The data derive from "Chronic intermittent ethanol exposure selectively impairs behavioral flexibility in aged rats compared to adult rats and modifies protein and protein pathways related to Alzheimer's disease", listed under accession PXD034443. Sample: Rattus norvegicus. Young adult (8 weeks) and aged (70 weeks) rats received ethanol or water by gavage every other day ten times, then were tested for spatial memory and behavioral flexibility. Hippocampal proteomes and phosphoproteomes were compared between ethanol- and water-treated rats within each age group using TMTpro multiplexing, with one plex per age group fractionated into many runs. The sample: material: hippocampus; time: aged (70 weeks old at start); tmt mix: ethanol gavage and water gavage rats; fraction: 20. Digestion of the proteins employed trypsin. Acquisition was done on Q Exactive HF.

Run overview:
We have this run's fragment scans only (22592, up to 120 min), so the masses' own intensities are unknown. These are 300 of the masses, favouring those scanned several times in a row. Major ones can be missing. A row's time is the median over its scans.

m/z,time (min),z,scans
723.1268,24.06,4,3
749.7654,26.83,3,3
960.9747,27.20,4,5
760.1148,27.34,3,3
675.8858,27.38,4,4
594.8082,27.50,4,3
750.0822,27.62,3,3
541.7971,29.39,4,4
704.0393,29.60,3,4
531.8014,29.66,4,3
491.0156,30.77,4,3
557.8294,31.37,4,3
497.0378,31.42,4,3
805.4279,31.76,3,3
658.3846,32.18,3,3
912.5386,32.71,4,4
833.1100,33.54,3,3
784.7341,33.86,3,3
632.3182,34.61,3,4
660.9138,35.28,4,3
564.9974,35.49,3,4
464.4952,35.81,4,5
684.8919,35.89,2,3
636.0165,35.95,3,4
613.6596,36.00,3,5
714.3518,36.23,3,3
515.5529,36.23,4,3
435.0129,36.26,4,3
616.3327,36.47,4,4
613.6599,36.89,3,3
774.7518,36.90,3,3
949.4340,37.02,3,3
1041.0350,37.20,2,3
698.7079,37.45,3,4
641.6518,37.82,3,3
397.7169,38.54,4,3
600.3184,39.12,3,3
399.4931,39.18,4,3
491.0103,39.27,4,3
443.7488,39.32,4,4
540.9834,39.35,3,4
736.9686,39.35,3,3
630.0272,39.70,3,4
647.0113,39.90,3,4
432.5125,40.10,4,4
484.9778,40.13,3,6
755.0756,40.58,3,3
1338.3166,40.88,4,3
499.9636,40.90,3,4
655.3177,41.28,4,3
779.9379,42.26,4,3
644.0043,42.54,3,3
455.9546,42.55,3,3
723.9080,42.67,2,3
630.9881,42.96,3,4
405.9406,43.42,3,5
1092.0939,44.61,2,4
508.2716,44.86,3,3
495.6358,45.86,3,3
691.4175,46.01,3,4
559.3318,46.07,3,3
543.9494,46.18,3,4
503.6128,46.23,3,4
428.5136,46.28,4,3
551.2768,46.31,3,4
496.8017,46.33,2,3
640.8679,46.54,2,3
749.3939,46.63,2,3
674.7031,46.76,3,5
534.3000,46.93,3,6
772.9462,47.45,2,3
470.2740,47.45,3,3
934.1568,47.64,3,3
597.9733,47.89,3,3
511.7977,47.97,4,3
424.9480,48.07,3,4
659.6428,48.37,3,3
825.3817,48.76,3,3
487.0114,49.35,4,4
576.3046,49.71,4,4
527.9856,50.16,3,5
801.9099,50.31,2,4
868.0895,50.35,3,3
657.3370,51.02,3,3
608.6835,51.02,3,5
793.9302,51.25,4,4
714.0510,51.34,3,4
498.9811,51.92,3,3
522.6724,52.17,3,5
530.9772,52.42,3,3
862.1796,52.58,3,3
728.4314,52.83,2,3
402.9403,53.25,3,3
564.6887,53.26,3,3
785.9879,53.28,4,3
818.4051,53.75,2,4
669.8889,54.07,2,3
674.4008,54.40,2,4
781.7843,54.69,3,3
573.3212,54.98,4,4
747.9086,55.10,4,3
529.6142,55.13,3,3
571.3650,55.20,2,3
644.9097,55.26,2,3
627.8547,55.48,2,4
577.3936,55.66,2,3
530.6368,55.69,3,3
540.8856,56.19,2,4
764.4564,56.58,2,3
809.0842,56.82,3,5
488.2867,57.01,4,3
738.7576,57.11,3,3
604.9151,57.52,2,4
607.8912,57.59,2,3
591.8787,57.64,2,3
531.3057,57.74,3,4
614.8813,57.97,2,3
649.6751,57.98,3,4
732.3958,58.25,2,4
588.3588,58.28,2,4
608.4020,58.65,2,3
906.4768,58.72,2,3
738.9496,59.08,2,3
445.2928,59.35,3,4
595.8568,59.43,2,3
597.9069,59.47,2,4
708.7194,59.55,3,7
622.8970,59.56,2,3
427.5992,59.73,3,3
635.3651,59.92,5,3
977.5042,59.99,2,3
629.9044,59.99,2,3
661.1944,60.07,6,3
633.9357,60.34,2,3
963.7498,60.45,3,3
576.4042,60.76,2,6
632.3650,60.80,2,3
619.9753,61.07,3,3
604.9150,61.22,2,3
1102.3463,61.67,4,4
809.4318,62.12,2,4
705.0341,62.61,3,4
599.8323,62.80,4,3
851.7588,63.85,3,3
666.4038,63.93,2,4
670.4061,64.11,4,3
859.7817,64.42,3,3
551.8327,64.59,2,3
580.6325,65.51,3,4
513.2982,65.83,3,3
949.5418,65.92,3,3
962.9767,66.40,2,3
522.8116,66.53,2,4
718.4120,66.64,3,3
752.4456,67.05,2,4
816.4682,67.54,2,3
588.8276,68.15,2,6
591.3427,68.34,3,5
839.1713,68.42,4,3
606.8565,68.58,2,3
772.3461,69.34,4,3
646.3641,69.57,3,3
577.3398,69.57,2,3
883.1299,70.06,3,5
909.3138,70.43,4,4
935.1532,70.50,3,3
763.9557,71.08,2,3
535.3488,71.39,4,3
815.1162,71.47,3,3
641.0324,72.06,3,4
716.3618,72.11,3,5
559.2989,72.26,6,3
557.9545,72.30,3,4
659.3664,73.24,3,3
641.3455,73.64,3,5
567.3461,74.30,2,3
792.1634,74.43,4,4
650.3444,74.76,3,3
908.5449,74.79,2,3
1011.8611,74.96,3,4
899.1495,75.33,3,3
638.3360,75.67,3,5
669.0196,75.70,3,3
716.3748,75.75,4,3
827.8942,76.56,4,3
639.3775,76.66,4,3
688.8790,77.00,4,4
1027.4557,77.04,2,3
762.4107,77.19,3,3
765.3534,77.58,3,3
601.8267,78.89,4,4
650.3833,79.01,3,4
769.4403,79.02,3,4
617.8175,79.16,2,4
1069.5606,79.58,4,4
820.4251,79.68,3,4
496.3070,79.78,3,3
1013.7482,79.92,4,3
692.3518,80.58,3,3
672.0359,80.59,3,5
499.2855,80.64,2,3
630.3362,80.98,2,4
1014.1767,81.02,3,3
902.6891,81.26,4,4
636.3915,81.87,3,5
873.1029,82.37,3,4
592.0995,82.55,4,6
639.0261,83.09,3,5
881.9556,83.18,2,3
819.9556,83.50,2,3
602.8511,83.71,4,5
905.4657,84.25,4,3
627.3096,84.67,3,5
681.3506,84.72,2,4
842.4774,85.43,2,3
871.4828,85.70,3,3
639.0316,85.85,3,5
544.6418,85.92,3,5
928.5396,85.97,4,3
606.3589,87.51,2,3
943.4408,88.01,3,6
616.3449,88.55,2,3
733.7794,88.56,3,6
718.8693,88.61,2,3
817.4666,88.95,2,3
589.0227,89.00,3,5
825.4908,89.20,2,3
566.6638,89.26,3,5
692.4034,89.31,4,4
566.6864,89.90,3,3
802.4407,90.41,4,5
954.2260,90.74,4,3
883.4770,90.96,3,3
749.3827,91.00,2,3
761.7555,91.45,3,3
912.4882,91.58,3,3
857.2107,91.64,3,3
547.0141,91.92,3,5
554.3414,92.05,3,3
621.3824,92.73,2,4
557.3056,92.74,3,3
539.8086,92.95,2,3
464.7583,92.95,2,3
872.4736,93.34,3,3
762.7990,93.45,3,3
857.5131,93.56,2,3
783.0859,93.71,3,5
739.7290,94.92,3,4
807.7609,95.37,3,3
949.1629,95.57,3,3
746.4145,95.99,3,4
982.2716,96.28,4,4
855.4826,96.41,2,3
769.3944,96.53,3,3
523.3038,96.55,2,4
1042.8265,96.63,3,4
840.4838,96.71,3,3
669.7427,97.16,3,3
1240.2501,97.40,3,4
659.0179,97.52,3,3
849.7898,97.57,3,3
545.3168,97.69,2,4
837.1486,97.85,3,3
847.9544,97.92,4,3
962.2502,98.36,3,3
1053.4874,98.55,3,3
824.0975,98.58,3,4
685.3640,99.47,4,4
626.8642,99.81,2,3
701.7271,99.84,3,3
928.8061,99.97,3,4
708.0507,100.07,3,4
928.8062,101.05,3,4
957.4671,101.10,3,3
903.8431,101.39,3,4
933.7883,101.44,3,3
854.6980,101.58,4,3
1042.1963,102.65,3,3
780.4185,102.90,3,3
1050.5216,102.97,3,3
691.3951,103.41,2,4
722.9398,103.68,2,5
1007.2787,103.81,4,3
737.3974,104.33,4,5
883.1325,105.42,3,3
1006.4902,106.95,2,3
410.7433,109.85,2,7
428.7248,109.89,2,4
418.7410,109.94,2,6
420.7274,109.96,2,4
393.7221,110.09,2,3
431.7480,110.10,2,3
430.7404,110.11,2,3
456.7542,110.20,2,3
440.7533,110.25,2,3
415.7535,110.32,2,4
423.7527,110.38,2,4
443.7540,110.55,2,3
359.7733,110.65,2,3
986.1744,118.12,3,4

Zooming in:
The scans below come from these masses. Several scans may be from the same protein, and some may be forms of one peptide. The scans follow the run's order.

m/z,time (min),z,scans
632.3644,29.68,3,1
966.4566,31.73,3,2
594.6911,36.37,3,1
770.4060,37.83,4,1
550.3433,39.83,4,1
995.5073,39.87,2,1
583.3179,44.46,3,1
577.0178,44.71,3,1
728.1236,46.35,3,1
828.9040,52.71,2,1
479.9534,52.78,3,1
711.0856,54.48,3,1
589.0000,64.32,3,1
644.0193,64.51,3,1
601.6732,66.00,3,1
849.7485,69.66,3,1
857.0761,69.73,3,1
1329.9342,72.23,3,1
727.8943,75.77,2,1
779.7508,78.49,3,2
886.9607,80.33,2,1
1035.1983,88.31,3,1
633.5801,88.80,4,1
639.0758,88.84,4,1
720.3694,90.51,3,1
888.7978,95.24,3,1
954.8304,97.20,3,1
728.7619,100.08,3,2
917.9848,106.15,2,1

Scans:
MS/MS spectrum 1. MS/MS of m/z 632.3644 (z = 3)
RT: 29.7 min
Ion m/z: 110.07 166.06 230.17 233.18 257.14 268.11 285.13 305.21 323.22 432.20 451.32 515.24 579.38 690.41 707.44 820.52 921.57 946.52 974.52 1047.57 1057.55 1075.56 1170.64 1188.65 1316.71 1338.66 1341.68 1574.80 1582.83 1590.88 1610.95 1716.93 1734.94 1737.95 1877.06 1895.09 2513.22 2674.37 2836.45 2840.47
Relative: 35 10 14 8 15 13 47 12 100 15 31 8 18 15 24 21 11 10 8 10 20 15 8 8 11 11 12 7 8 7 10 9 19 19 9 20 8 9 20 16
Peak annotations: {"110.07": "imm(H)", "305.21": "tag ion", "451.32": "y1", "579.38": "y2", "690.41": "y3-NH3", "707.44": "y3", "820.52": "y4", "921.57": "y5", "946.52": "a5", "974.52": "b5", "1047.57": "a6", "1057.55": "b6-H2O", "1075.56": "b6", "1170.64": "b7-H2O", "1188.65": "b7", "1316.71": "b8", "1895.09": "precursor"}
Sequences that fit:
1. [TMTpro]-FHFTHTIQQK[TMTpro] 99%
Protein: Neurofascin (Nfasc, P97685)

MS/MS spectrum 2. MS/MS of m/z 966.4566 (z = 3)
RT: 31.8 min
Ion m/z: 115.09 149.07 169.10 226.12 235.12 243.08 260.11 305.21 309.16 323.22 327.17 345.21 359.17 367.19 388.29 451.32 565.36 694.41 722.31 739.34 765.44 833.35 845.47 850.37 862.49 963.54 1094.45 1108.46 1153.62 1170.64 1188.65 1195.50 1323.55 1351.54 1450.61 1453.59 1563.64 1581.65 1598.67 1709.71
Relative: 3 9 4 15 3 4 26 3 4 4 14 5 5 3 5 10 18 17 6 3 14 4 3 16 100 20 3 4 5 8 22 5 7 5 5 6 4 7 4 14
Peak annotations: {"169.10": "int. PA", "226.12": "int. QP", "235.12": "int. PH", "243.08": "b2-NH3", "260.11": "b2", "305.21": "tag ion", "309.16": "int. PQT-H2O", "327.17": "int. PQT", "359.17": "b3", "451.32": "y1", "565.36": "y2", "694.41": "y3", "722.31": "int. PHTEEQ", "765.44": "y4", "845.47": "y5-NH3", "862.49": "y5", "963.54": "y6", "1094.45": "b9", "1170.64": "y8-H2O", "1188.65": "y8", "1195.50": "b10", "1453.59": "b12", "1563.64": "b13-H2O", "1581.65": "b13", "1709.71": "b14"}
Sequences that fit:
1. MQVDQEEPHTEEQQPQTPAENK[TMTpro] 99%
Protein: Heat shock 70 kDa protein 4 (Hspa4, O88600)

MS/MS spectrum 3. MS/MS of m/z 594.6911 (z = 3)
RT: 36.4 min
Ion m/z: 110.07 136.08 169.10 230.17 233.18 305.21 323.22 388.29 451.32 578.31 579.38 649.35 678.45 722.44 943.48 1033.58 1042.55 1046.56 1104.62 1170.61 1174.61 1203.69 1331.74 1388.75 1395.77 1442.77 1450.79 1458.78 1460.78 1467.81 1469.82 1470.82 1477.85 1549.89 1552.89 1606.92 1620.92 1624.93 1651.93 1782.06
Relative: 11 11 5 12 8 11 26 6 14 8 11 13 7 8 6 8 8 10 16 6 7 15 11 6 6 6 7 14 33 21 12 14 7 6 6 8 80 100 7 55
Peak annotations: {"305.21": "tag ion", "451.32": "y1", "678.45": "y3", "1104.62": "b9", "1331.74": "b11", "1782.06": "precursor"}
Sequences that fit:
1. [TMTpro]-SAASAQGARRAK[TMTpro] 20%
2. [TMTpro]-RRSVAGGSQQK[TMTpro] 5%
More than one sequence is compatible with the scan.
Protein: Sodium-dependent glucose transporter 1 (Mfsd4b, Q80T22), if the peptide is right

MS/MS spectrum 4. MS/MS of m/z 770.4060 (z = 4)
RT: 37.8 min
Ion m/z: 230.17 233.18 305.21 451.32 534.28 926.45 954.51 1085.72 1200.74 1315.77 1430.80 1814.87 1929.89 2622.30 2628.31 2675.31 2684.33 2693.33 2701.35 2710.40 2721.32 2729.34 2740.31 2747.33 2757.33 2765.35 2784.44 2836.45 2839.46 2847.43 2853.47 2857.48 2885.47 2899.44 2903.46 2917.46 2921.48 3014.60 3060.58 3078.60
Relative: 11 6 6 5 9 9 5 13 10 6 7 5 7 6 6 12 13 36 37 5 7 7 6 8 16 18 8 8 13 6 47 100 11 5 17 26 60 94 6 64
Peak annotations: {"305.21": "tag ion", "451.32": "y1", "534.28": "b2", "1085.72": "y4", "1200.74": "y5", "1315.77": "y6", "1430.80": "y7", "1814.87": "b11-CH4SO", "1929.89": "b12-CH4SO", "3078.60": "precursor"}
Sequences that fit:
1. [TMTpro]-NDESGFM[Oxidation]K[TMTpro]DDDDK[TMTpro]TTK[TMTpro] 90%
Protein: Pro-MCH (Pmch, P14200)

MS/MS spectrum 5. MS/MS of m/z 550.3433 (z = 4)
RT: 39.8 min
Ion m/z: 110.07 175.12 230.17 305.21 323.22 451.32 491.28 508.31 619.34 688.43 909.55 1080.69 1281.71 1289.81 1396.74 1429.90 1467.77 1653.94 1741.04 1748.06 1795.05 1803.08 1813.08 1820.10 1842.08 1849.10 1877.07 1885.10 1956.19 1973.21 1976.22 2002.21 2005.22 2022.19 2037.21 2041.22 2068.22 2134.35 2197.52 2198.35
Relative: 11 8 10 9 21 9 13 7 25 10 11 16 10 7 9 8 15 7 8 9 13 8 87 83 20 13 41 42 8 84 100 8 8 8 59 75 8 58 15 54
Peak annotations: {"305.21": "tag ion", "451.32": "y1", "688.43": "y4-CH4SO", "1080.69": "b4", "1429.90": "b7-NH3", "1748.06": "b10", "2198.35": "precursor"}
Sequences that fit:
1. [TMTpro]-EITK[TMTpro]PLRPM[Oxidation]GK[TMTpro] 60%
Protein: Eukaryotic translation initiation factor 4 gamma 1 (Eif4g1, D3ZU13), if the peptide is right

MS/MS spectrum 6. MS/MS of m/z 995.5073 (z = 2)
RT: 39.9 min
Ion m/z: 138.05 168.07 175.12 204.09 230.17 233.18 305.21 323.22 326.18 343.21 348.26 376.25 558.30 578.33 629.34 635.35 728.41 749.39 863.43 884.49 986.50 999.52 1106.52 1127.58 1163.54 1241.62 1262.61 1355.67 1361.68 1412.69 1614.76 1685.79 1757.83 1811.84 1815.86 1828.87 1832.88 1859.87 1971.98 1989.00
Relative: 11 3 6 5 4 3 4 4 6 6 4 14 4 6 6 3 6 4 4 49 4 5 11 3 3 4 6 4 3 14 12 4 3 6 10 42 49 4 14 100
Peak annotations: {"175.12": "y1", "305.21": "tag ion", "326.18": "y3-NH3", "343.21": "y3", "348.26": "a1", "376.25": "b1", "558.30": "y5", "578.33": "b2", "629.34": "y6", "635.35": "b3", "728.41": "y7", "749.39": "b4", "863.43": "b5", "884.49": "y9", "986.50": "precursor-H2O^2", "999.52": "y10", "1106.52": "b7", "1127.58": "y11", "1163.54": "b8", "1241.62": "y12", "1262.61": "b9", "1355.67": "y13", "1361.68": "b10", "1412.69": "y14", "1614.76": "y15"}
Sequences that fit:
1. [TMTpro]-AW[Oxidation]GNNQDGVVASQPAR 90%
Protein: Synaptosomal-associated protein 25 (Snap25, P60881)

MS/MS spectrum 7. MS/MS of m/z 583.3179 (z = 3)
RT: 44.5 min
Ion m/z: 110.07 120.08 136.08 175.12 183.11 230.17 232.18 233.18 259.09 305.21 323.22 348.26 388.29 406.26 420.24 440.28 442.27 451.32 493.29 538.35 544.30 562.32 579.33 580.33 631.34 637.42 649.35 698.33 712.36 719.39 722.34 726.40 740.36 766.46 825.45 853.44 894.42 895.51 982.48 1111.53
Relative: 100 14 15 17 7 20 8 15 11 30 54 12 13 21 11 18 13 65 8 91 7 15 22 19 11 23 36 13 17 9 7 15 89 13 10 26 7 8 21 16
Peak annotations: {"259.09": "int. EE", "305.21": "tag ion", "406.26": "b1", "451.32": "y1", "493.29": "b2", "538.35": "y2", "562.32": "b3-H2O", "580.33": "b3", "637.42": "y3", "712.36": "a4", "722.34": "b4-H2O", "740.36": "b4", "766.46": "y4", "825.45": "a5", "853.44": "b5", "895.51": "y5", "982.48": "b6", "1111.53": "b7"}
Sequences that fit:
1. [TMTpro]-TSSC[Carbamidomethyl]IEEVSK[TMTpro] 99%
Protein: Deoxynucleoside triphosphate triphosphohydrolase SAMHD1 (Samhd1, D3Z898)

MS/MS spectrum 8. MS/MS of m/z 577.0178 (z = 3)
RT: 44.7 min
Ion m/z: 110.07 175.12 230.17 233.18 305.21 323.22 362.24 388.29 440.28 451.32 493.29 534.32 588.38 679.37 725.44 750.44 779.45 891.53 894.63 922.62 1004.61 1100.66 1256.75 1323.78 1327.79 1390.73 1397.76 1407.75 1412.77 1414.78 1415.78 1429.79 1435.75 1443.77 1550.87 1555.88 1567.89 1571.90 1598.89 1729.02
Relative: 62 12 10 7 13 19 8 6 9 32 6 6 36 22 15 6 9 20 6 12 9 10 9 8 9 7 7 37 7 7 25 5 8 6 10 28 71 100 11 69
Peak annotations: {"110.07": "imm(H)", "305.21": "tag ion", "451.32": "y1", "493.29": "b2", "588.38": "y2", "679.37": "b3", "725.44": "y3", "891.53": "b5", "1004.61": "b6"}
Sequences that fit:
1. [TMTpro]-STWVILHHK[TMTpro] 99%
Protein: Cytochrome b5 (Cyb5a, P00173)

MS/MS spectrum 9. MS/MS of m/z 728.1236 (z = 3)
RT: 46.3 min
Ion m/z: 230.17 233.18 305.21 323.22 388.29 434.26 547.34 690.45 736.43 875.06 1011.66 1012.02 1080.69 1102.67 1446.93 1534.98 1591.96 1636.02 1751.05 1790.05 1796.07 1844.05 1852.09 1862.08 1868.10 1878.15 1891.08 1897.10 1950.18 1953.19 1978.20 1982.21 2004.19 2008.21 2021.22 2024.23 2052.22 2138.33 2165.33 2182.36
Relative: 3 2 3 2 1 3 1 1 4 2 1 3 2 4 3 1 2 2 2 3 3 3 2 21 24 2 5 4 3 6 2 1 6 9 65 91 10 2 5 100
Peak annotations: {"305.21": "tag ion", "434.26": "b1", "547.34": "b2", "736.43": "y4", "875.06": "y10^2", "1080.69": "b4", "1102.67": "y7", "1446.93": "b7", "1534.98": "y8", "1636.02": "y9", "2182.36": "precursor"}
Sequences that fit:
1. [TMTpro]-EITK[TMTpro]PLRPMGK[TMTpro] 90%
Protein: Eukaryotic translation initiation factor 4 gamma 1 (Eif4g1, D3ZU13)

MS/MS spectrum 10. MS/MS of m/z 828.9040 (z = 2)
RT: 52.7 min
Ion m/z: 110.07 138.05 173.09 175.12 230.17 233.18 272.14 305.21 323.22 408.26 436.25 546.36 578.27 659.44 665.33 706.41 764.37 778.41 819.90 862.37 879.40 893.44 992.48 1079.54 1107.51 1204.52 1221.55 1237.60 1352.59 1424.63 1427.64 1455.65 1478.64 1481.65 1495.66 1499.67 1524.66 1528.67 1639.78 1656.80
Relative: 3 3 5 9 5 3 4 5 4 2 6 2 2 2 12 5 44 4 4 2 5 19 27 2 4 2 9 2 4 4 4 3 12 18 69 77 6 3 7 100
Peak annotations: {"175.12": "y1", "272.14": "y2-NH3", "305.21": "tag ion", "408.26": "a1", "436.25": "b1", "578.27": "y5", "665.33": "b3", "764.37": "y7", "778.41": "b4", "819.90": "precursor-H2O^2", "862.37": "y8-NH3", "879.40": "y8", "893.44": "b5", "1079.54": "b7", "1107.51": "y10", "1204.52": "y11-NH3", "1221.55": "y11", "1237.60": "b9", "1656.80": "precursor"}
Sequences that fit:
1. [TMTpro]-MNDIDVSGTMNR 99%
Protein: Heat shock 70 kDa protein 4 (Hspa4, O88600)

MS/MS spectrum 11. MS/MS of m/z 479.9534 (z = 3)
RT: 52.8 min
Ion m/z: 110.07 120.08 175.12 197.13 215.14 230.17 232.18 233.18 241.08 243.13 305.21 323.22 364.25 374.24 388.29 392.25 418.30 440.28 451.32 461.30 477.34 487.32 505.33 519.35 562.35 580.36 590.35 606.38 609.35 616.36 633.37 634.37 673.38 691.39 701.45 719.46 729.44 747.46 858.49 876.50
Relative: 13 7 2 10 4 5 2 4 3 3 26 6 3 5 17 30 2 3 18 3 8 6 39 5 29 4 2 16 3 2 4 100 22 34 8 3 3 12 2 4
Peak annotations: {"215.14": "int. LE-CO", "241.08": "int. E[Dehydrated]E", "243.13": "int. LE", "305.21": "tag ion", "364.25": "a1", "392.25": "b1", "451.32": "y1", "477.34": "a2", "487.32": "b2-H2O", "505.33": "b2", "562.35": "y2-H2O", "580.36": "y2", "606.38": "a3", "616.36": "b3-H2O", "634.37": "b3", "673.38": "y3-H2O", "691.39": "y3", "719.46": "a4", "729.44": "b4-H2O", "747.46": "b4", "858.49": "b5"}
Sequences that fit:
1. [TMTpro]-SLEIE[Dehydrated]EK[TMTpro] 50%
2. [TMTpro]-SLEIEE[Dehydrated]K[TMTpro] 35%
Same sequence; the site is what is uncertain.
Protein: Serine/threonine-protein phosphatase 2A 55 kDa regulatory subunit B alpha isoform (Ppp2r2a, P36876) (or a close relative)

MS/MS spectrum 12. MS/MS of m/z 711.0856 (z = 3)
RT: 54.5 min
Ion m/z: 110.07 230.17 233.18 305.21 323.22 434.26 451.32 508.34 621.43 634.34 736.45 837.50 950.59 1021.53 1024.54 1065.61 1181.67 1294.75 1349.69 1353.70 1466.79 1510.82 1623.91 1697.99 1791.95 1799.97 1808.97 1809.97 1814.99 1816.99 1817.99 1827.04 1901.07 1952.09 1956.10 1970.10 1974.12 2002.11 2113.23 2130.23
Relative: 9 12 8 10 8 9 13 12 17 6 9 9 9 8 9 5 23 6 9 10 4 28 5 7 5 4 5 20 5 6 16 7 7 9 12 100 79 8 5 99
Peak annotations: {"305.21": "tag ion", "434.26": "b1", "451.32": "y1", "508.34": "y2", "621.43": "y3", "634.34": "b3", "736.45": "y4", "837.50": "y5", "950.59": "y6", "1065.61": "y7", "1181.67": "b5", "1294.75": "b6", "1510.82": "b8", "1623.91": "b9", "1697.99": "y10"}
Sequences that fit:
1. [TMTpro]-EAEK[TMTpro]N[Deamidated]LTDLGK[TMTpro] 99%
Protein: Synaptosomal-associated protein 25 (Snap25, P60881)

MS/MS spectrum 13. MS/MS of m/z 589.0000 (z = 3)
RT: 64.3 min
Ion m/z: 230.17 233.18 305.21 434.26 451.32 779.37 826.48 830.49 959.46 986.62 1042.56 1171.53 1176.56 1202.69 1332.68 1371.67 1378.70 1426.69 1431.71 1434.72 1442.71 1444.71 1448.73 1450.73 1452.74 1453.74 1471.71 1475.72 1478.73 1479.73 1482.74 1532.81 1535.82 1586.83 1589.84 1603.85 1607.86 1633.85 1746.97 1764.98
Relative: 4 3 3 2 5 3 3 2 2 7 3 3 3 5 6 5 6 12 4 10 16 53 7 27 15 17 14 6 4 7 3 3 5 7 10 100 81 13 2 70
Peak annotations: {"305.21": "tag ion", "434.26": "b1", "451.32": "y1", "1764.98": "precursor"}
Sequences that fit:
1. [TMTpro]-EYQMMLLTK[TMTpro] 45%
Protein: PNN interacting serine and arginine rich protein (Pnisr, F1MAQ8), if the peptide is right

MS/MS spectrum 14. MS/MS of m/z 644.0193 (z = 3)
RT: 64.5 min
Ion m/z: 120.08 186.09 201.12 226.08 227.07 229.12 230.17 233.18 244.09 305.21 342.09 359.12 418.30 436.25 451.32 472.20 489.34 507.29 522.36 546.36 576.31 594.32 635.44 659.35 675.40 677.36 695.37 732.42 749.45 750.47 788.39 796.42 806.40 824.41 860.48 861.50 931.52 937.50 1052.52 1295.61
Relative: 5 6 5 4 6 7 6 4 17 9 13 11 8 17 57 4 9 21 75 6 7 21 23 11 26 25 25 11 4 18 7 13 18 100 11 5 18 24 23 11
Peak annotations: {"201.12": "int. LD-CO", "229.12": "int. LD", "244.09": "int. DQ", "305.21": "tag ion", "359.12": "int. DQD", "436.25": "b1", "451.32": "y1", "472.20": "int. LDQD", "507.29": "b2", "522.36": "y2", "576.31": "b3-H2O", "594.32": "b3", "635.44": "y3", "677.36": "b4-H2O", "695.37": "b4", "750.47": "y4", "796.42": "a5", "806.40": "b5-H2O", "824.41": "b5", "861.50": "y5-NH3", "937.50": "b6", "1052.52": "b7", "1295.61": "b9"}
Sequences that fit:
1. [TMTpro]-MASTELDQDLAK[TMTpro] 99%
Protein: Neurofascin (Nfasc, P97685)

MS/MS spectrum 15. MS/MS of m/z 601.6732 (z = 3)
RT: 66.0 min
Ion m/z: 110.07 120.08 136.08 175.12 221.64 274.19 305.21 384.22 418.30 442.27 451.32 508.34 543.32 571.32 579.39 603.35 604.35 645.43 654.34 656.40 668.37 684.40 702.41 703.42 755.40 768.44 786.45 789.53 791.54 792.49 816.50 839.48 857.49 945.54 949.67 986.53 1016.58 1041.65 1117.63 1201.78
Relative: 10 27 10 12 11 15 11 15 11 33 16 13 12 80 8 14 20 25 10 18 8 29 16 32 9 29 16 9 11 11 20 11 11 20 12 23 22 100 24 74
Peak annotations: {"120.08": "imm(F)", "305.21": "tag ion", "418.30": "b1", "451.32": "y1", "508.34": "y2", "645.43": "b4", "668.37": "y3", "755.40": "y4", "792.49": "b5", "1117.63": "b8-H2O"}
Sequences that fit:
1. [TMTpro]-LLGGFQQSC[Carbamidomethyl]GK[TMTpro] 99%
Protein: Guanine nucleotide-binding protein-like 3 (Gnl3, Q811S9)

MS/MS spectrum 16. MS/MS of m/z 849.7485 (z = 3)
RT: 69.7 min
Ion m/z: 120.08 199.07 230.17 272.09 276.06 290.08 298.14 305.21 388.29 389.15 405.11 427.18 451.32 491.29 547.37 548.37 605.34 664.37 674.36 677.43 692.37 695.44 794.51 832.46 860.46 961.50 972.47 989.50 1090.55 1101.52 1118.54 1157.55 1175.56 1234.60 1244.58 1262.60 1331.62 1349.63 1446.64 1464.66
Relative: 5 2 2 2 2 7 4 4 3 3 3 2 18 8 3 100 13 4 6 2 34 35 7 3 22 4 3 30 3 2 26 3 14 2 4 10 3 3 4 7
Peak annotations: {"120.08": "imm(F)", "276.06": "int. DC[Carbamidomethyl]", "290.08": "int. C[Carbamidomethyl]E", "298.14": "int. PAE", "305.21": "tag ion", "389.15": "int. C[Carbamidomethyl]EV", "405.11": "int. DC[Carbamidomethyl]E", "427.18": "int. PAEE", "451.32": "y1", "491.29": "b1", "548.37": "y2", "605.34": "b2", "664.37": "a3", "674.36": "b3-H2O", "677.43": "y3-H2O", "692.37": "b3", "695.44": "y3", "794.51": "y4", "832.46": "a5", "860.46": "b5", "961.50": "a6", "972.47": "b6-NH3", "989.50": "b6", "1090.55": "a7", "1101.52": "b7-NH3", "1118.54": "b7", "1157.55": "b8-H2O", "1175.56": "b8", "1234.60": "a9", "1244.58": "b9-H2O", "1262.60": "b9", "1331.62": "b10-H2O", "1349.63": "b10", "1446.64": "b11-H2O", "1464.66": "b11"}
Sequences that fit:
1. [TMTpro]-WNSPAEEGSSDC[Carbamidomethyl]EVFPK[TMTpro] 99%
Protein: Heat shock 70 kDa protein 4 (Hspa4, O88600)

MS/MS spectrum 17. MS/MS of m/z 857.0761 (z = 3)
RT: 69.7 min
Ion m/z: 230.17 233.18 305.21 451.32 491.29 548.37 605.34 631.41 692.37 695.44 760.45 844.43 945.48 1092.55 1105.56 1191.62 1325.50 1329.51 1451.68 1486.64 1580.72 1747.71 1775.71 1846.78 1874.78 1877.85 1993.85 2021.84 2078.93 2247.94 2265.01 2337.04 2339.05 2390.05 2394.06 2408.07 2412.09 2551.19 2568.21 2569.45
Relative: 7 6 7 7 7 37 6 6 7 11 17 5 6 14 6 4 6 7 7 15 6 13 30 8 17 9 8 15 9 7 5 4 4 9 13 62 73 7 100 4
Against scan 16, this peptide measures about 21.98 Da heavier. Recurring here: scan 16's b1, b2, b3, y1, y2 and y3. Shifted by that mass: that scan's b11 to 1486.64.
Peak annotations: {"305.21": "tag ion", "451.32": "y1", "491.29": "b1", "548.37": "y2", "605.34": "b2", "692.37": "b3", "695.44": "y3", "1451.68": "y10", "1486.64": "b11", "1580.72": "y11", "1747.71": "a13", "1775.71": "b13", "1846.78": "a14", "1874.78": "b14", "1877.85": "y14", "1993.85": "a15", "2021.84": "b15", "2078.93": "y16"}
Sequences that fit:
1. [TMTpro]-WNSPAEEGSSDC[Carbamidomethyl]EVFPK[TMTpro] with a sodium ion in place of a proton (+21.982 Da); the site is not settled 90%
Protein: Heat shock 70 kDa protein 4 (Hspa4, O88600)

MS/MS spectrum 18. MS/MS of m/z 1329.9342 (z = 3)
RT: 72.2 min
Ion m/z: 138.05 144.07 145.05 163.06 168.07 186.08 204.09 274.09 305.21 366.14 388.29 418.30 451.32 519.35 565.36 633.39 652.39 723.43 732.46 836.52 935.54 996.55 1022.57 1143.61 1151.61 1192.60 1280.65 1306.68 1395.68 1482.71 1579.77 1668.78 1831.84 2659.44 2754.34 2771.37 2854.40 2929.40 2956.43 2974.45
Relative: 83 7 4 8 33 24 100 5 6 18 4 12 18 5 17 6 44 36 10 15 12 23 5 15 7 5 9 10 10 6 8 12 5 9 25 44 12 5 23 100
Peak annotations: {"138.05": "HexNAc fragment", "144.07": "HexNAc fragment", "168.07": "HexNAc-2H2O", "186.08": "HexNAc-H2O", "204.09": "HexNAc", "305.21": "tag ion", "366.14": "HexHexNAc", "418.30": "b1", "451.32": "y1", "519.35": "b2", "565.36": "y2", "633.39": "b3", "652.39": "y3", "723.43": "y4", "732.46": "b4", "836.52": "y5", "996.55": "y6", "1143.61": "y7", "1192.60": "b8", "1306.68": "y8", "1579.77": "y11", "2771.37": "Y0", "2974.45": "Y1"}
Sequences that fit:
1. [TMTpro]-ITNVSEEDSGEYFC[Carbamidomethyl]LASNK[TMTpro] with an N-glycan of about 1216 Da, composition not settled 90%
Protein: Neurofascin (Nfasc, P97685)

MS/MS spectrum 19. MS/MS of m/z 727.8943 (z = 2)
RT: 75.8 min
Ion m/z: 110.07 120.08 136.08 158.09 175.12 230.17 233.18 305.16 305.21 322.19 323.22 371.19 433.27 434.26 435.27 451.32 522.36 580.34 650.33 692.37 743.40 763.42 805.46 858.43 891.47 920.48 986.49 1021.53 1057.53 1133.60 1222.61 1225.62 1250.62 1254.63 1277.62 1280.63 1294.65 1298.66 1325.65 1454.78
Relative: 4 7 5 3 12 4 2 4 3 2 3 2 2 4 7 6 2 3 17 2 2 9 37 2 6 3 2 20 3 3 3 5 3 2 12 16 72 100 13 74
Peak annotations: {"120.08": "imm(F)", "158.09": "y1-NH3", "175.12": "y1", "305.16": "y2-NH3", "305.21": "tag ion", "322.19": "y2", "371.19": "int. LQE", "434.26": "b1", "435.27": "y3", "650.33": "b3", "692.37": "y5", "763.42": "b4", "805.46": "y6", "891.47": "b5", "920.48": "y7", "1021.53": "y8", "1133.60": "b7", "1454.78": "precursor"}
Sequences that fit:
1. [TMTpro]-ETDLQELFR 99%
Protein: Eukaryotic translation initiation factor 3 subunit G (Eif3g, Q5RK09)

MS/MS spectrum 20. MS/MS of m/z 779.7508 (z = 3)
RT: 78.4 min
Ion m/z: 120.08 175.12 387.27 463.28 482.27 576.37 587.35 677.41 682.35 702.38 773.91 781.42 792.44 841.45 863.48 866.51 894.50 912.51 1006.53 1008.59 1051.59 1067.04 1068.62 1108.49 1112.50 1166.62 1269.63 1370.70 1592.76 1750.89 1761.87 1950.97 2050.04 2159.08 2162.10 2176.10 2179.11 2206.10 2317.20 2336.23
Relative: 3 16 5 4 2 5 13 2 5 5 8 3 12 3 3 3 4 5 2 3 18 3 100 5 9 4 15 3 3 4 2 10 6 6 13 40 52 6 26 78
Peak annotations: {"120.08": "imm(F)", "175.12": "y1", "387.27": "y3", "463.28": "b2", "482.27": "int. DPLR", "576.37": "b3", "587.35": "y5", "677.41": "b4", "682.35": "int. PLRDAE", "702.38": "y6", "792.44": "b5", "841.45": "y7-NH3", "863.48": "b6", "1051.59": "y9-NH3", "1068.62": "y9", "1166.62": "y10-NH3", "1269.63": "b10", "1370.70": "y12-NH3", "1750.89": "b14", "1761.87": "y16", "1950.97": "b16", "2050.04": "b17"}
Sequences that fit:
1. [TMTpro]-GTITDASGFDPLRDAEVLR 99%
Protein: Annexin (Anxa11, F7FLB7)

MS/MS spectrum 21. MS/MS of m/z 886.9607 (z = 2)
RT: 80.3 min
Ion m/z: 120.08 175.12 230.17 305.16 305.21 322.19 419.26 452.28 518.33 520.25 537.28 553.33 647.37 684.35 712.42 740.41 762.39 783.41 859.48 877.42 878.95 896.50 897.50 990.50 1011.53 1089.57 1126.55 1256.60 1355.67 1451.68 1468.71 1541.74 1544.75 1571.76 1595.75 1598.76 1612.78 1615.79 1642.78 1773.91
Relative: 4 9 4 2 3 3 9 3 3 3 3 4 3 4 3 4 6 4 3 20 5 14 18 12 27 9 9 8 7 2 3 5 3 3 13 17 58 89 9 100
Peak annotations: {"120.08": "imm(F)", "175.12": "y1", "305.16": "y2-NH3", "305.21": "tag ion", "322.19": "y2", "419.26": "b1", "518.33": "b2", "520.25": "y4-NH3", "537.28": "y4", "647.37": "b3", "684.35": "y5", "762.39": "b4", "783.41": "y6", "877.42": "b5", "896.50": "y7", "990.50": "b6", "1011.53": "y8", "1089.57": "b7", "1126.55": "y9"}
Sequences that fit:
1. [TMTpro]-NVEDDIVFNTFR 99%
Protein: Pro-MCH (Pmch, P14200)

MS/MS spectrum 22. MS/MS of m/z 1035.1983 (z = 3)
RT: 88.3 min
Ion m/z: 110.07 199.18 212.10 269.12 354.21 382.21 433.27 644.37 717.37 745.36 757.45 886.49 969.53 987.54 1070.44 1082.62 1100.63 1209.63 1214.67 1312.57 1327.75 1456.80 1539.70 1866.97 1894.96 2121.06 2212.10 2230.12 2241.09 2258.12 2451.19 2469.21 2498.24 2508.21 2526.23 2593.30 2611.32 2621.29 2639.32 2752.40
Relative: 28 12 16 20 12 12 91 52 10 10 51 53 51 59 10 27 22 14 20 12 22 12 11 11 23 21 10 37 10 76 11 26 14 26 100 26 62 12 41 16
Peak annotations: {"110.07": "imm(H)", "212.10": "int. PN", "269.12": "int. PNG", "382.21": "int. PNGI", "433.27": "b1", "644.37": "b3", "757.45": "b4", "886.49": "b5", "969.53": "b6-H2O", "987.54": "b6", "1082.62": "b7-H2O", "1100.63": "b7", "1209.63": "y11", "1214.67": "b8", "1327.75": "b9", "1456.80": "b10", "1866.97": "a13", "1894.96": "b13", "2121.06": "b15", "2230.12": "a16", "2241.09": "b16-NH3", "2258.12": "b16", "2451.19": "b18-H2O", "2469.21": "b18", "2498.24": "a19", "2508.21": "b19-H2O", "2526.23": "b19", "2611.32": "a20", "2621.29": "b20-H2O", "2639.32": "b20", "2752.40": "b21"}
Sequences that fit:
1. [TMTpro]-QPNLETINLEWDHPEHPNGILIGY 99%
Protein: Neurofascin (Nfasc, P97685)

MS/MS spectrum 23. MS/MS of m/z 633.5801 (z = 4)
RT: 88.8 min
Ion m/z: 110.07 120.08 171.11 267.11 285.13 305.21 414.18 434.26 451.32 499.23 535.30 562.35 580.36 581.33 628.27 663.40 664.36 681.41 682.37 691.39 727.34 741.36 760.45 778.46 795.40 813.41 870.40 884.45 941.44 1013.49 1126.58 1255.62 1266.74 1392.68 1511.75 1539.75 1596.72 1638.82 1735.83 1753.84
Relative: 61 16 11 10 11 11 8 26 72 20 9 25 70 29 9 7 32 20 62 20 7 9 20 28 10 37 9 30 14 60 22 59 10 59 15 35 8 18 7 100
Peak annotations: {"110.07": "imm(H)", "120.08": "imm(F)", "267.11": "int. EH", "285.13": "int. HF", "305.21": "tag ion", "414.18": "int. EHF", "434.26": "b1", "451.32": "y1", "499.23": "int. HFVD", "562.35": "y2-H2O", "580.36": "y2", "581.33": "b2", "663.40": "y3-H2O", "664.36": "b3-H2O", "681.41": "y3", "682.37": "b3", "760.45": "y4-H2O", "778.46": "y4", "795.40": "b4-H2O", "813.41": "b4", "884.45": "b5", "1013.49": "b6", "1126.58": "b7", "1255.62": "b8", "1392.68": "b9", "1511.75": "a10", "1539.75": "b10", "1638.82": "b11", "1735.83": "b12-H2O", "1753.84": "b12"}
Sequences that fit:
1. [TMTpro]-EFTMAEIEHFVDPTEK[TMTpro] 99%
Protein: Glycine--tRNA ligase (Gars1, Q5I0G4)

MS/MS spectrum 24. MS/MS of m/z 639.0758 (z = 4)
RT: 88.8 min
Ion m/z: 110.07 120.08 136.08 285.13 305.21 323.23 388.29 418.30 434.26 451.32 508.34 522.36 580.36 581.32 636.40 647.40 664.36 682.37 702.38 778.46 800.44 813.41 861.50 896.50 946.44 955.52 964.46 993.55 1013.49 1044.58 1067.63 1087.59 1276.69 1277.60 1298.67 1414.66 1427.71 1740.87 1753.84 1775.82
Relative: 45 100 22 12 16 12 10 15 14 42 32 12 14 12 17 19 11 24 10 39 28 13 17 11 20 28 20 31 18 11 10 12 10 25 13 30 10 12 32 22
Relative to scan 23, the neutral mass is about 21.98 Da heavier. The peaks in common include scan 23's b1, b2, b3, b4, b6, y1, y2 and y4. Moved by the same mass: that scan's b8 to 1277.60, b9 to 1414.66, b12 to 1775.82.
Peak annotations: {"110.07": "imm(H)", "120.08": "imm(F)", "285.13": "int. HF", "305.21": "tag ion", "434.26": "b1", "451.32": "y1", "580.36": "y2", "581.32": "b2", "664.36": "b3-H2O", "682.37": "b3", "778.46": "y4", "813.41": "b4", "1013.49": "b6", "1276.69": "y8", "1277.60": "b8", "1414.66": "b9", "1427.71": "y9", "1740.87": "y12", "1775.82": "b12"}
Sequences that fit:
1. [TMTpro]-EFTMAEIEHFVDPTEK[TMTpro], carrying a sodium ion in place of a proton (+21.982 Da) at an undetermined site 90%
Protein: Glycine--tRNA ligase (Gars1, Q5I0G4)

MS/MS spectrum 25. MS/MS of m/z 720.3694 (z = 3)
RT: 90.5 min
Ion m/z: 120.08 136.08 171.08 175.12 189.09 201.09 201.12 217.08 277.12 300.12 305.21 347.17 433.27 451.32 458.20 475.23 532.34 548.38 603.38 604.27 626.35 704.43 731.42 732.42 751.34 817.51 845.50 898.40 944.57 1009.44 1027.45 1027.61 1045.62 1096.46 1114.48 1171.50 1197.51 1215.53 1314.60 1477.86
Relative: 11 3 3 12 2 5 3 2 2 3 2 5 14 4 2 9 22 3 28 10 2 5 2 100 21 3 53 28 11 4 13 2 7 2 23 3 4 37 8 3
Peak annotations: {"120.08": "imm(F)", "171.08": "int. TS-H2O", "175.12": "y1", "189.09": "int. TS", "201.09": "int. AE", "201.12": "int. VT", "217.08": "int. SE", "277.12": "int. EF", "305.21": "tag ion", "347.17": "y3", "433.27": "b1", "458.20": "y4-NH3", "475.23": "y4", "532.34": "b2", "603.38": "b3", "604.27": "y5", "704.43": "a4", "732.42": "b4", "751.34": "y6", "817.51": "a5", "845.50": "b5", "898.40": "y7", "944.57": "b6", "1009.44": "y8-H2O", "1027.45": "y8", "1027.61": "b7-H2O", "1045.62": "b7", "1096.46": "y9-H2O", "1114.48": "y9", "1197.51": "y10-H2O", "1215.53": "y10", "1314.60": "y11"}
Sequences that fit:
1. [TMTpro]-QVAELVTSEFFEQGDR 99%
Protein: Dual 3',5'-cyclic-AMP and -GMP phosphodiesterase 11A (Pde11a, Q8VID6)

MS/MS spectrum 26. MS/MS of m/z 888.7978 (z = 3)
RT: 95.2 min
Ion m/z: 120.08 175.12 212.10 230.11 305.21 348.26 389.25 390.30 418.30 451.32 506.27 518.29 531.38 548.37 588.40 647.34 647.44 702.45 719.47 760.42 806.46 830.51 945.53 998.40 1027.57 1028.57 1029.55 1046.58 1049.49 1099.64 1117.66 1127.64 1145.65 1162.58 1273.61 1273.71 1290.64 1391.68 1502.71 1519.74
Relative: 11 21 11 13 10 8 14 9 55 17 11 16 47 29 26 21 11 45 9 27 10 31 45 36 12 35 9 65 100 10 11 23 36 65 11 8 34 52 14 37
Peak annotations: {"175.12": "y1", "212.10": "int. QT-H2O", "230.11": "int. QT", "305.21": "tag ion", "389.25": "y3", "390.30": "a1", "418.30": "b1", "518.29": "y4", "531.38": "b2", "588.40": "b3", "647.34": "y5", "702.45": "b4", "760.42": "y6", "830.51": "b5", "945.53": "b6", "1028.57": "b7-H2O", "1029.55": "b7-NH3", "1046.58": "b7", "1049.49": "y8", "1117.66": "a8", "1127.64": "b8-H2O", "1145.65": "b8", "1162.58": "y9", "1273.61": "y10-NH3", "1273.71": "b9", "1290.64": "y10", "1391.68": "y11", "1502.71": "y12-NH3", "1519.74": "y12"}
Sequences that fit:
1. [TMTpro]-ILGNQDTVQTQIC[Carbamidomethyl]ELEETIR 99%
Protein: Tripartite motif-containing protein 46 (Trim46, A0A0G2JXN2)

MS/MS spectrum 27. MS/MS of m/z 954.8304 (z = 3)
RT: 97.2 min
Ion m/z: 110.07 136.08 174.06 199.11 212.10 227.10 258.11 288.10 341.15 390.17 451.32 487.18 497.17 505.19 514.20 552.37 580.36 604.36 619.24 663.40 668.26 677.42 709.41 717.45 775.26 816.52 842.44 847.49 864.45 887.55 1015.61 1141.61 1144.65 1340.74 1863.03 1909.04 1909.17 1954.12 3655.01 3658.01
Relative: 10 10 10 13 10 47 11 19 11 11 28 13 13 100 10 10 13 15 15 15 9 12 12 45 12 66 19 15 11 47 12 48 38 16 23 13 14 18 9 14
Peak annotations: {"451.32": "y1", "580.36": "y2", "604.36": "b3", "709.41": "y3", "717.45": "b4", "816.52": "b5", "887.55": "b6", "1015.61": "b7", "1141.61": "y7", "1144.65": "b8"}
Sequences that fit:
1. [TMTpro]-AVEIVAQEMVTDMPSTFEEK[TMTpro] 99%
Protein: Sterol carrier protein 2 (Scp2, P11915)

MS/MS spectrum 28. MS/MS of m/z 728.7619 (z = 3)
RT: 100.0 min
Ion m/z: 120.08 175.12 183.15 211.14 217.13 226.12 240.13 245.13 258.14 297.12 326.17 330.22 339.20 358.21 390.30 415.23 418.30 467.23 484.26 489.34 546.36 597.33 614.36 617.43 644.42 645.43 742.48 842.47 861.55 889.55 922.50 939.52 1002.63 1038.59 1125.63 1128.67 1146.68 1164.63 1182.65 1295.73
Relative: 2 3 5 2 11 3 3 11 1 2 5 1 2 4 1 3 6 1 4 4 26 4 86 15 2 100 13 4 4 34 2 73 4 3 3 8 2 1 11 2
Peak annotations: {"120.08": "imm(F)", "175.12": "y1", "183.15": "int. PL-CO", "211.14": "int. PL", "217.13": "int. PF-CO", "226.12": "int. PQ", "245.13": "int. PF", "326.17": "int. PLD", "339.20": "int. PQL", "358.21": "int. PFL", "390.30": "a1", "415.23": "int. PFLG", "418.30": "b1", "489.34": "b2", "546.36": "b3", "597.33": "y5-NH3", "614.36": "y5", "617.43": "a4", "645.43": "b4", "742.48": "b5", "842.47": "y7", "861.55": "a6", "889.55": "b6", "922.50": "y8-NH3", "939.52": "y8", "1002.63": "b7", "1038.59": "y9", "1125.63": "y10", "1128.67": "b9-H2O", "1146.68": "b9", "1164.63": "y11-H2O", "1182.65": "y11", "1295.73": "y12"}
Sequences that fit:
1. [TMTpro]-LAGVPFLGSVPLDPQLTR 99%
Protein: Cytosolic Fe-S cluster assembly factor NUBP2 (Nubp2, Q68FS1)

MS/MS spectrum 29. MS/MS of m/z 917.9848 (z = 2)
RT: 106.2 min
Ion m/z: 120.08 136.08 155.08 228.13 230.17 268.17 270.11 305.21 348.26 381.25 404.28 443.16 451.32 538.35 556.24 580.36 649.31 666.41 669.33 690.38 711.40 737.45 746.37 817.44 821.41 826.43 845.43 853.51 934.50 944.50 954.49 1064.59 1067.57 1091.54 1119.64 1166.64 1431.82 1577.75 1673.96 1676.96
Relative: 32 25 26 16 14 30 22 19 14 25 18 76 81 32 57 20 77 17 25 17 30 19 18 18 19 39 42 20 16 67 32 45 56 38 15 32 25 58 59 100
Peak annotations: {"268.17": "int. PGL", "270.11": "int. DPG", "305.21": "tag ion", "381.25": "int. PGLL", "443.16": "b4", "451.32": "y1", "556.24": "b5", "580.36": "y2", "669.33": "b6", "711.40": "y3", "826.43": "y4", "954.49": "y5", "1067.57": "y6", "1166.64": "y7", "1431.82": "y10-H2O"}
Sequences that fit:
1. [Acetyl]-MDPGLLVLQDMEK[TMTpro] 99%
Protein: N-acylglucosamine 2-epimerase (Renbp, A6KRT2)

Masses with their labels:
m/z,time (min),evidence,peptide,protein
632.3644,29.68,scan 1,[TMTpro]-FHFTHTIQQK[TMTpro],Nfasc
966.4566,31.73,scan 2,MQVDQEEPHTEEQQPQTPAENK[TMTpro],Hspa4
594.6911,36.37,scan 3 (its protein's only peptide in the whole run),[TMTpro]-SAASAQGARRAK[TMTpro] (only a guess),"Mfsd4b, if the peptide is right (rests on one peptide)"
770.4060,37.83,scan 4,[TMTpro]-NDESGFM[Oxidation]K[TMTpro]DDDDK[TMTpro]TTK[TMTpro],Pmch
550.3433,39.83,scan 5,[TMTpro]-EITK[TMTpro]PLRPM[Oxidation]GK[TMTpro] (uncertain),"Eif4g1, if the peptide is right"
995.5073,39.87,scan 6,[TMTpro]-AW[Oxidation]GNNQDGVVASQPAR,Snap25
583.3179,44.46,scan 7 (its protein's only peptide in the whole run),[TMTpro]-TSSC[Carbamidomethyl]IEEVSK[TMTpro],Samhd1 (rests on one peptide)
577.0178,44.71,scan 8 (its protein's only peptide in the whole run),[TMTpro]-STWVILHHK[TMTpro],Cyb5a (rests on one peptide)
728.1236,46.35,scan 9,[TMTpro]-EITK[TMTpro]PLRPMGK[TMTpro],Eif4g1
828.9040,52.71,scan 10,[TMTpro]-MNDIDVSGTMNR,Hspa4
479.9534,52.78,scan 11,[TMTpro]-SLEIE[Dehydrated]EK[TMTpro] (site uncertain),Ppp2r2a (or a close relative)
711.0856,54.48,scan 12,[TMTpro]-EAEK[TMTpro]N[Deamidated]LTDLGK[TMTpro],Snap25
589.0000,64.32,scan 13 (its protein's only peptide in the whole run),[TMTpro]-EYQMMLLTK[TMTpro] (only a guess),"Pnisr, if the peptide is right (rests on one peptide)"
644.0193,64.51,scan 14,[TMTpro]-MASTELDQDLAK[TMTpro],Nfasc
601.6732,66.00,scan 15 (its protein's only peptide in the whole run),[TMTpro]-LLGGFQQSC[Carbamidomethyl]GK[TMTpro],Gnl3 (rests on one peptide)
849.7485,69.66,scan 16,[TMTpro]-WNSPAEEGSSDC[Carbamidomethyl]EVFPK[TMTpro],Hspa4
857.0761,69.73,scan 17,"[TMTpro]-WNSPAEEGSSDC[Carbamidomethyl]EVFPK[TMTpro] and a sodium ion in place of a proton (+21.982 Da), position not fixed by the fragments",Hspa4
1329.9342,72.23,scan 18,[TMTpro]-ITNVSEEDSGEYFC[Carbamidomethyl]LASNK[TMTpro] carrying about 1216 Da of N-glycan of unsettled composition,Nfasc
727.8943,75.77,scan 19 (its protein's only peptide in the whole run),[TMTpro]-ETDLQELFR,Eif3g (rests on one peptide)
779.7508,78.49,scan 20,[TMTpro]-GTITDASGFDPLRDAEVLR,Anxa11
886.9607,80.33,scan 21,[TMTpro]-NVEDDIVFNTFR,Pmch
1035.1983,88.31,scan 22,[TMTpro]-QPNLETINLEWDHPEHPNGILIGY,Nfasc
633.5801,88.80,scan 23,[TMTpro]-EFTMAEIEHFVDPTEK[TMTpro],Gars1
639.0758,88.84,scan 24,"[TMTpro]-EFTMAEIEHFVDPTEK[TMTpro], carrying a sodium ion in place of a proton (+21.982 Da) at an undetermined site",Gars1
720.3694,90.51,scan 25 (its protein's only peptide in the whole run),[TMTpro]-QVAELVTSEFFEQGDR,Pde11a (rests on one peptide)
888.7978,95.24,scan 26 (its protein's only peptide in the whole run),[TMTpro]-ILGNQDTVQTQIC[Carbamidomethyl]ELEETIR,Trim46 (rests on one peptide)
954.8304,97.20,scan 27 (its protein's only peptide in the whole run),[TMTpro]-AVEIVAQEMVTDMPSTFEEK[TMTpro],Scp2 (rests on one peptide)
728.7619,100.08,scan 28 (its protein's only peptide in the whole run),[TMTpro]-LAGVPFLGSVPLDPQLTR,Nubp2 (rests on one peptide)
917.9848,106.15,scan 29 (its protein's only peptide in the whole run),[Acetyl]-MDPGLLVLQDMEK[TMTpro],Renbp (rests on one peptide)

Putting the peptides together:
- Scans 1, 14, 18 and 22: 4 peptides of Neurofascin (Nfasc, P97685). These scans cover residues 217-226, 303-321, 593-604 and 835-858 of its 1240 residues.
- Scans 2, 10, 16 and 17: 3 peptides of Heat shock 70 kDa protein 4 (Hspa4, O88600). These scans cover residues 292-303, 406-422 and 522-543 of its 840 residues.
- Scans 4 and 21: 2 peptides of Pro-MCH (Pmch, P14200). These scans cover residues 32-43 and 68-83 of its 165 residues.
- Scans 6 and 12: 2 peptides of Synaptosomal-associated protein 25 (Snap25, P60881). These scans cover residues 73-83 and 104-119 of its 206 residues.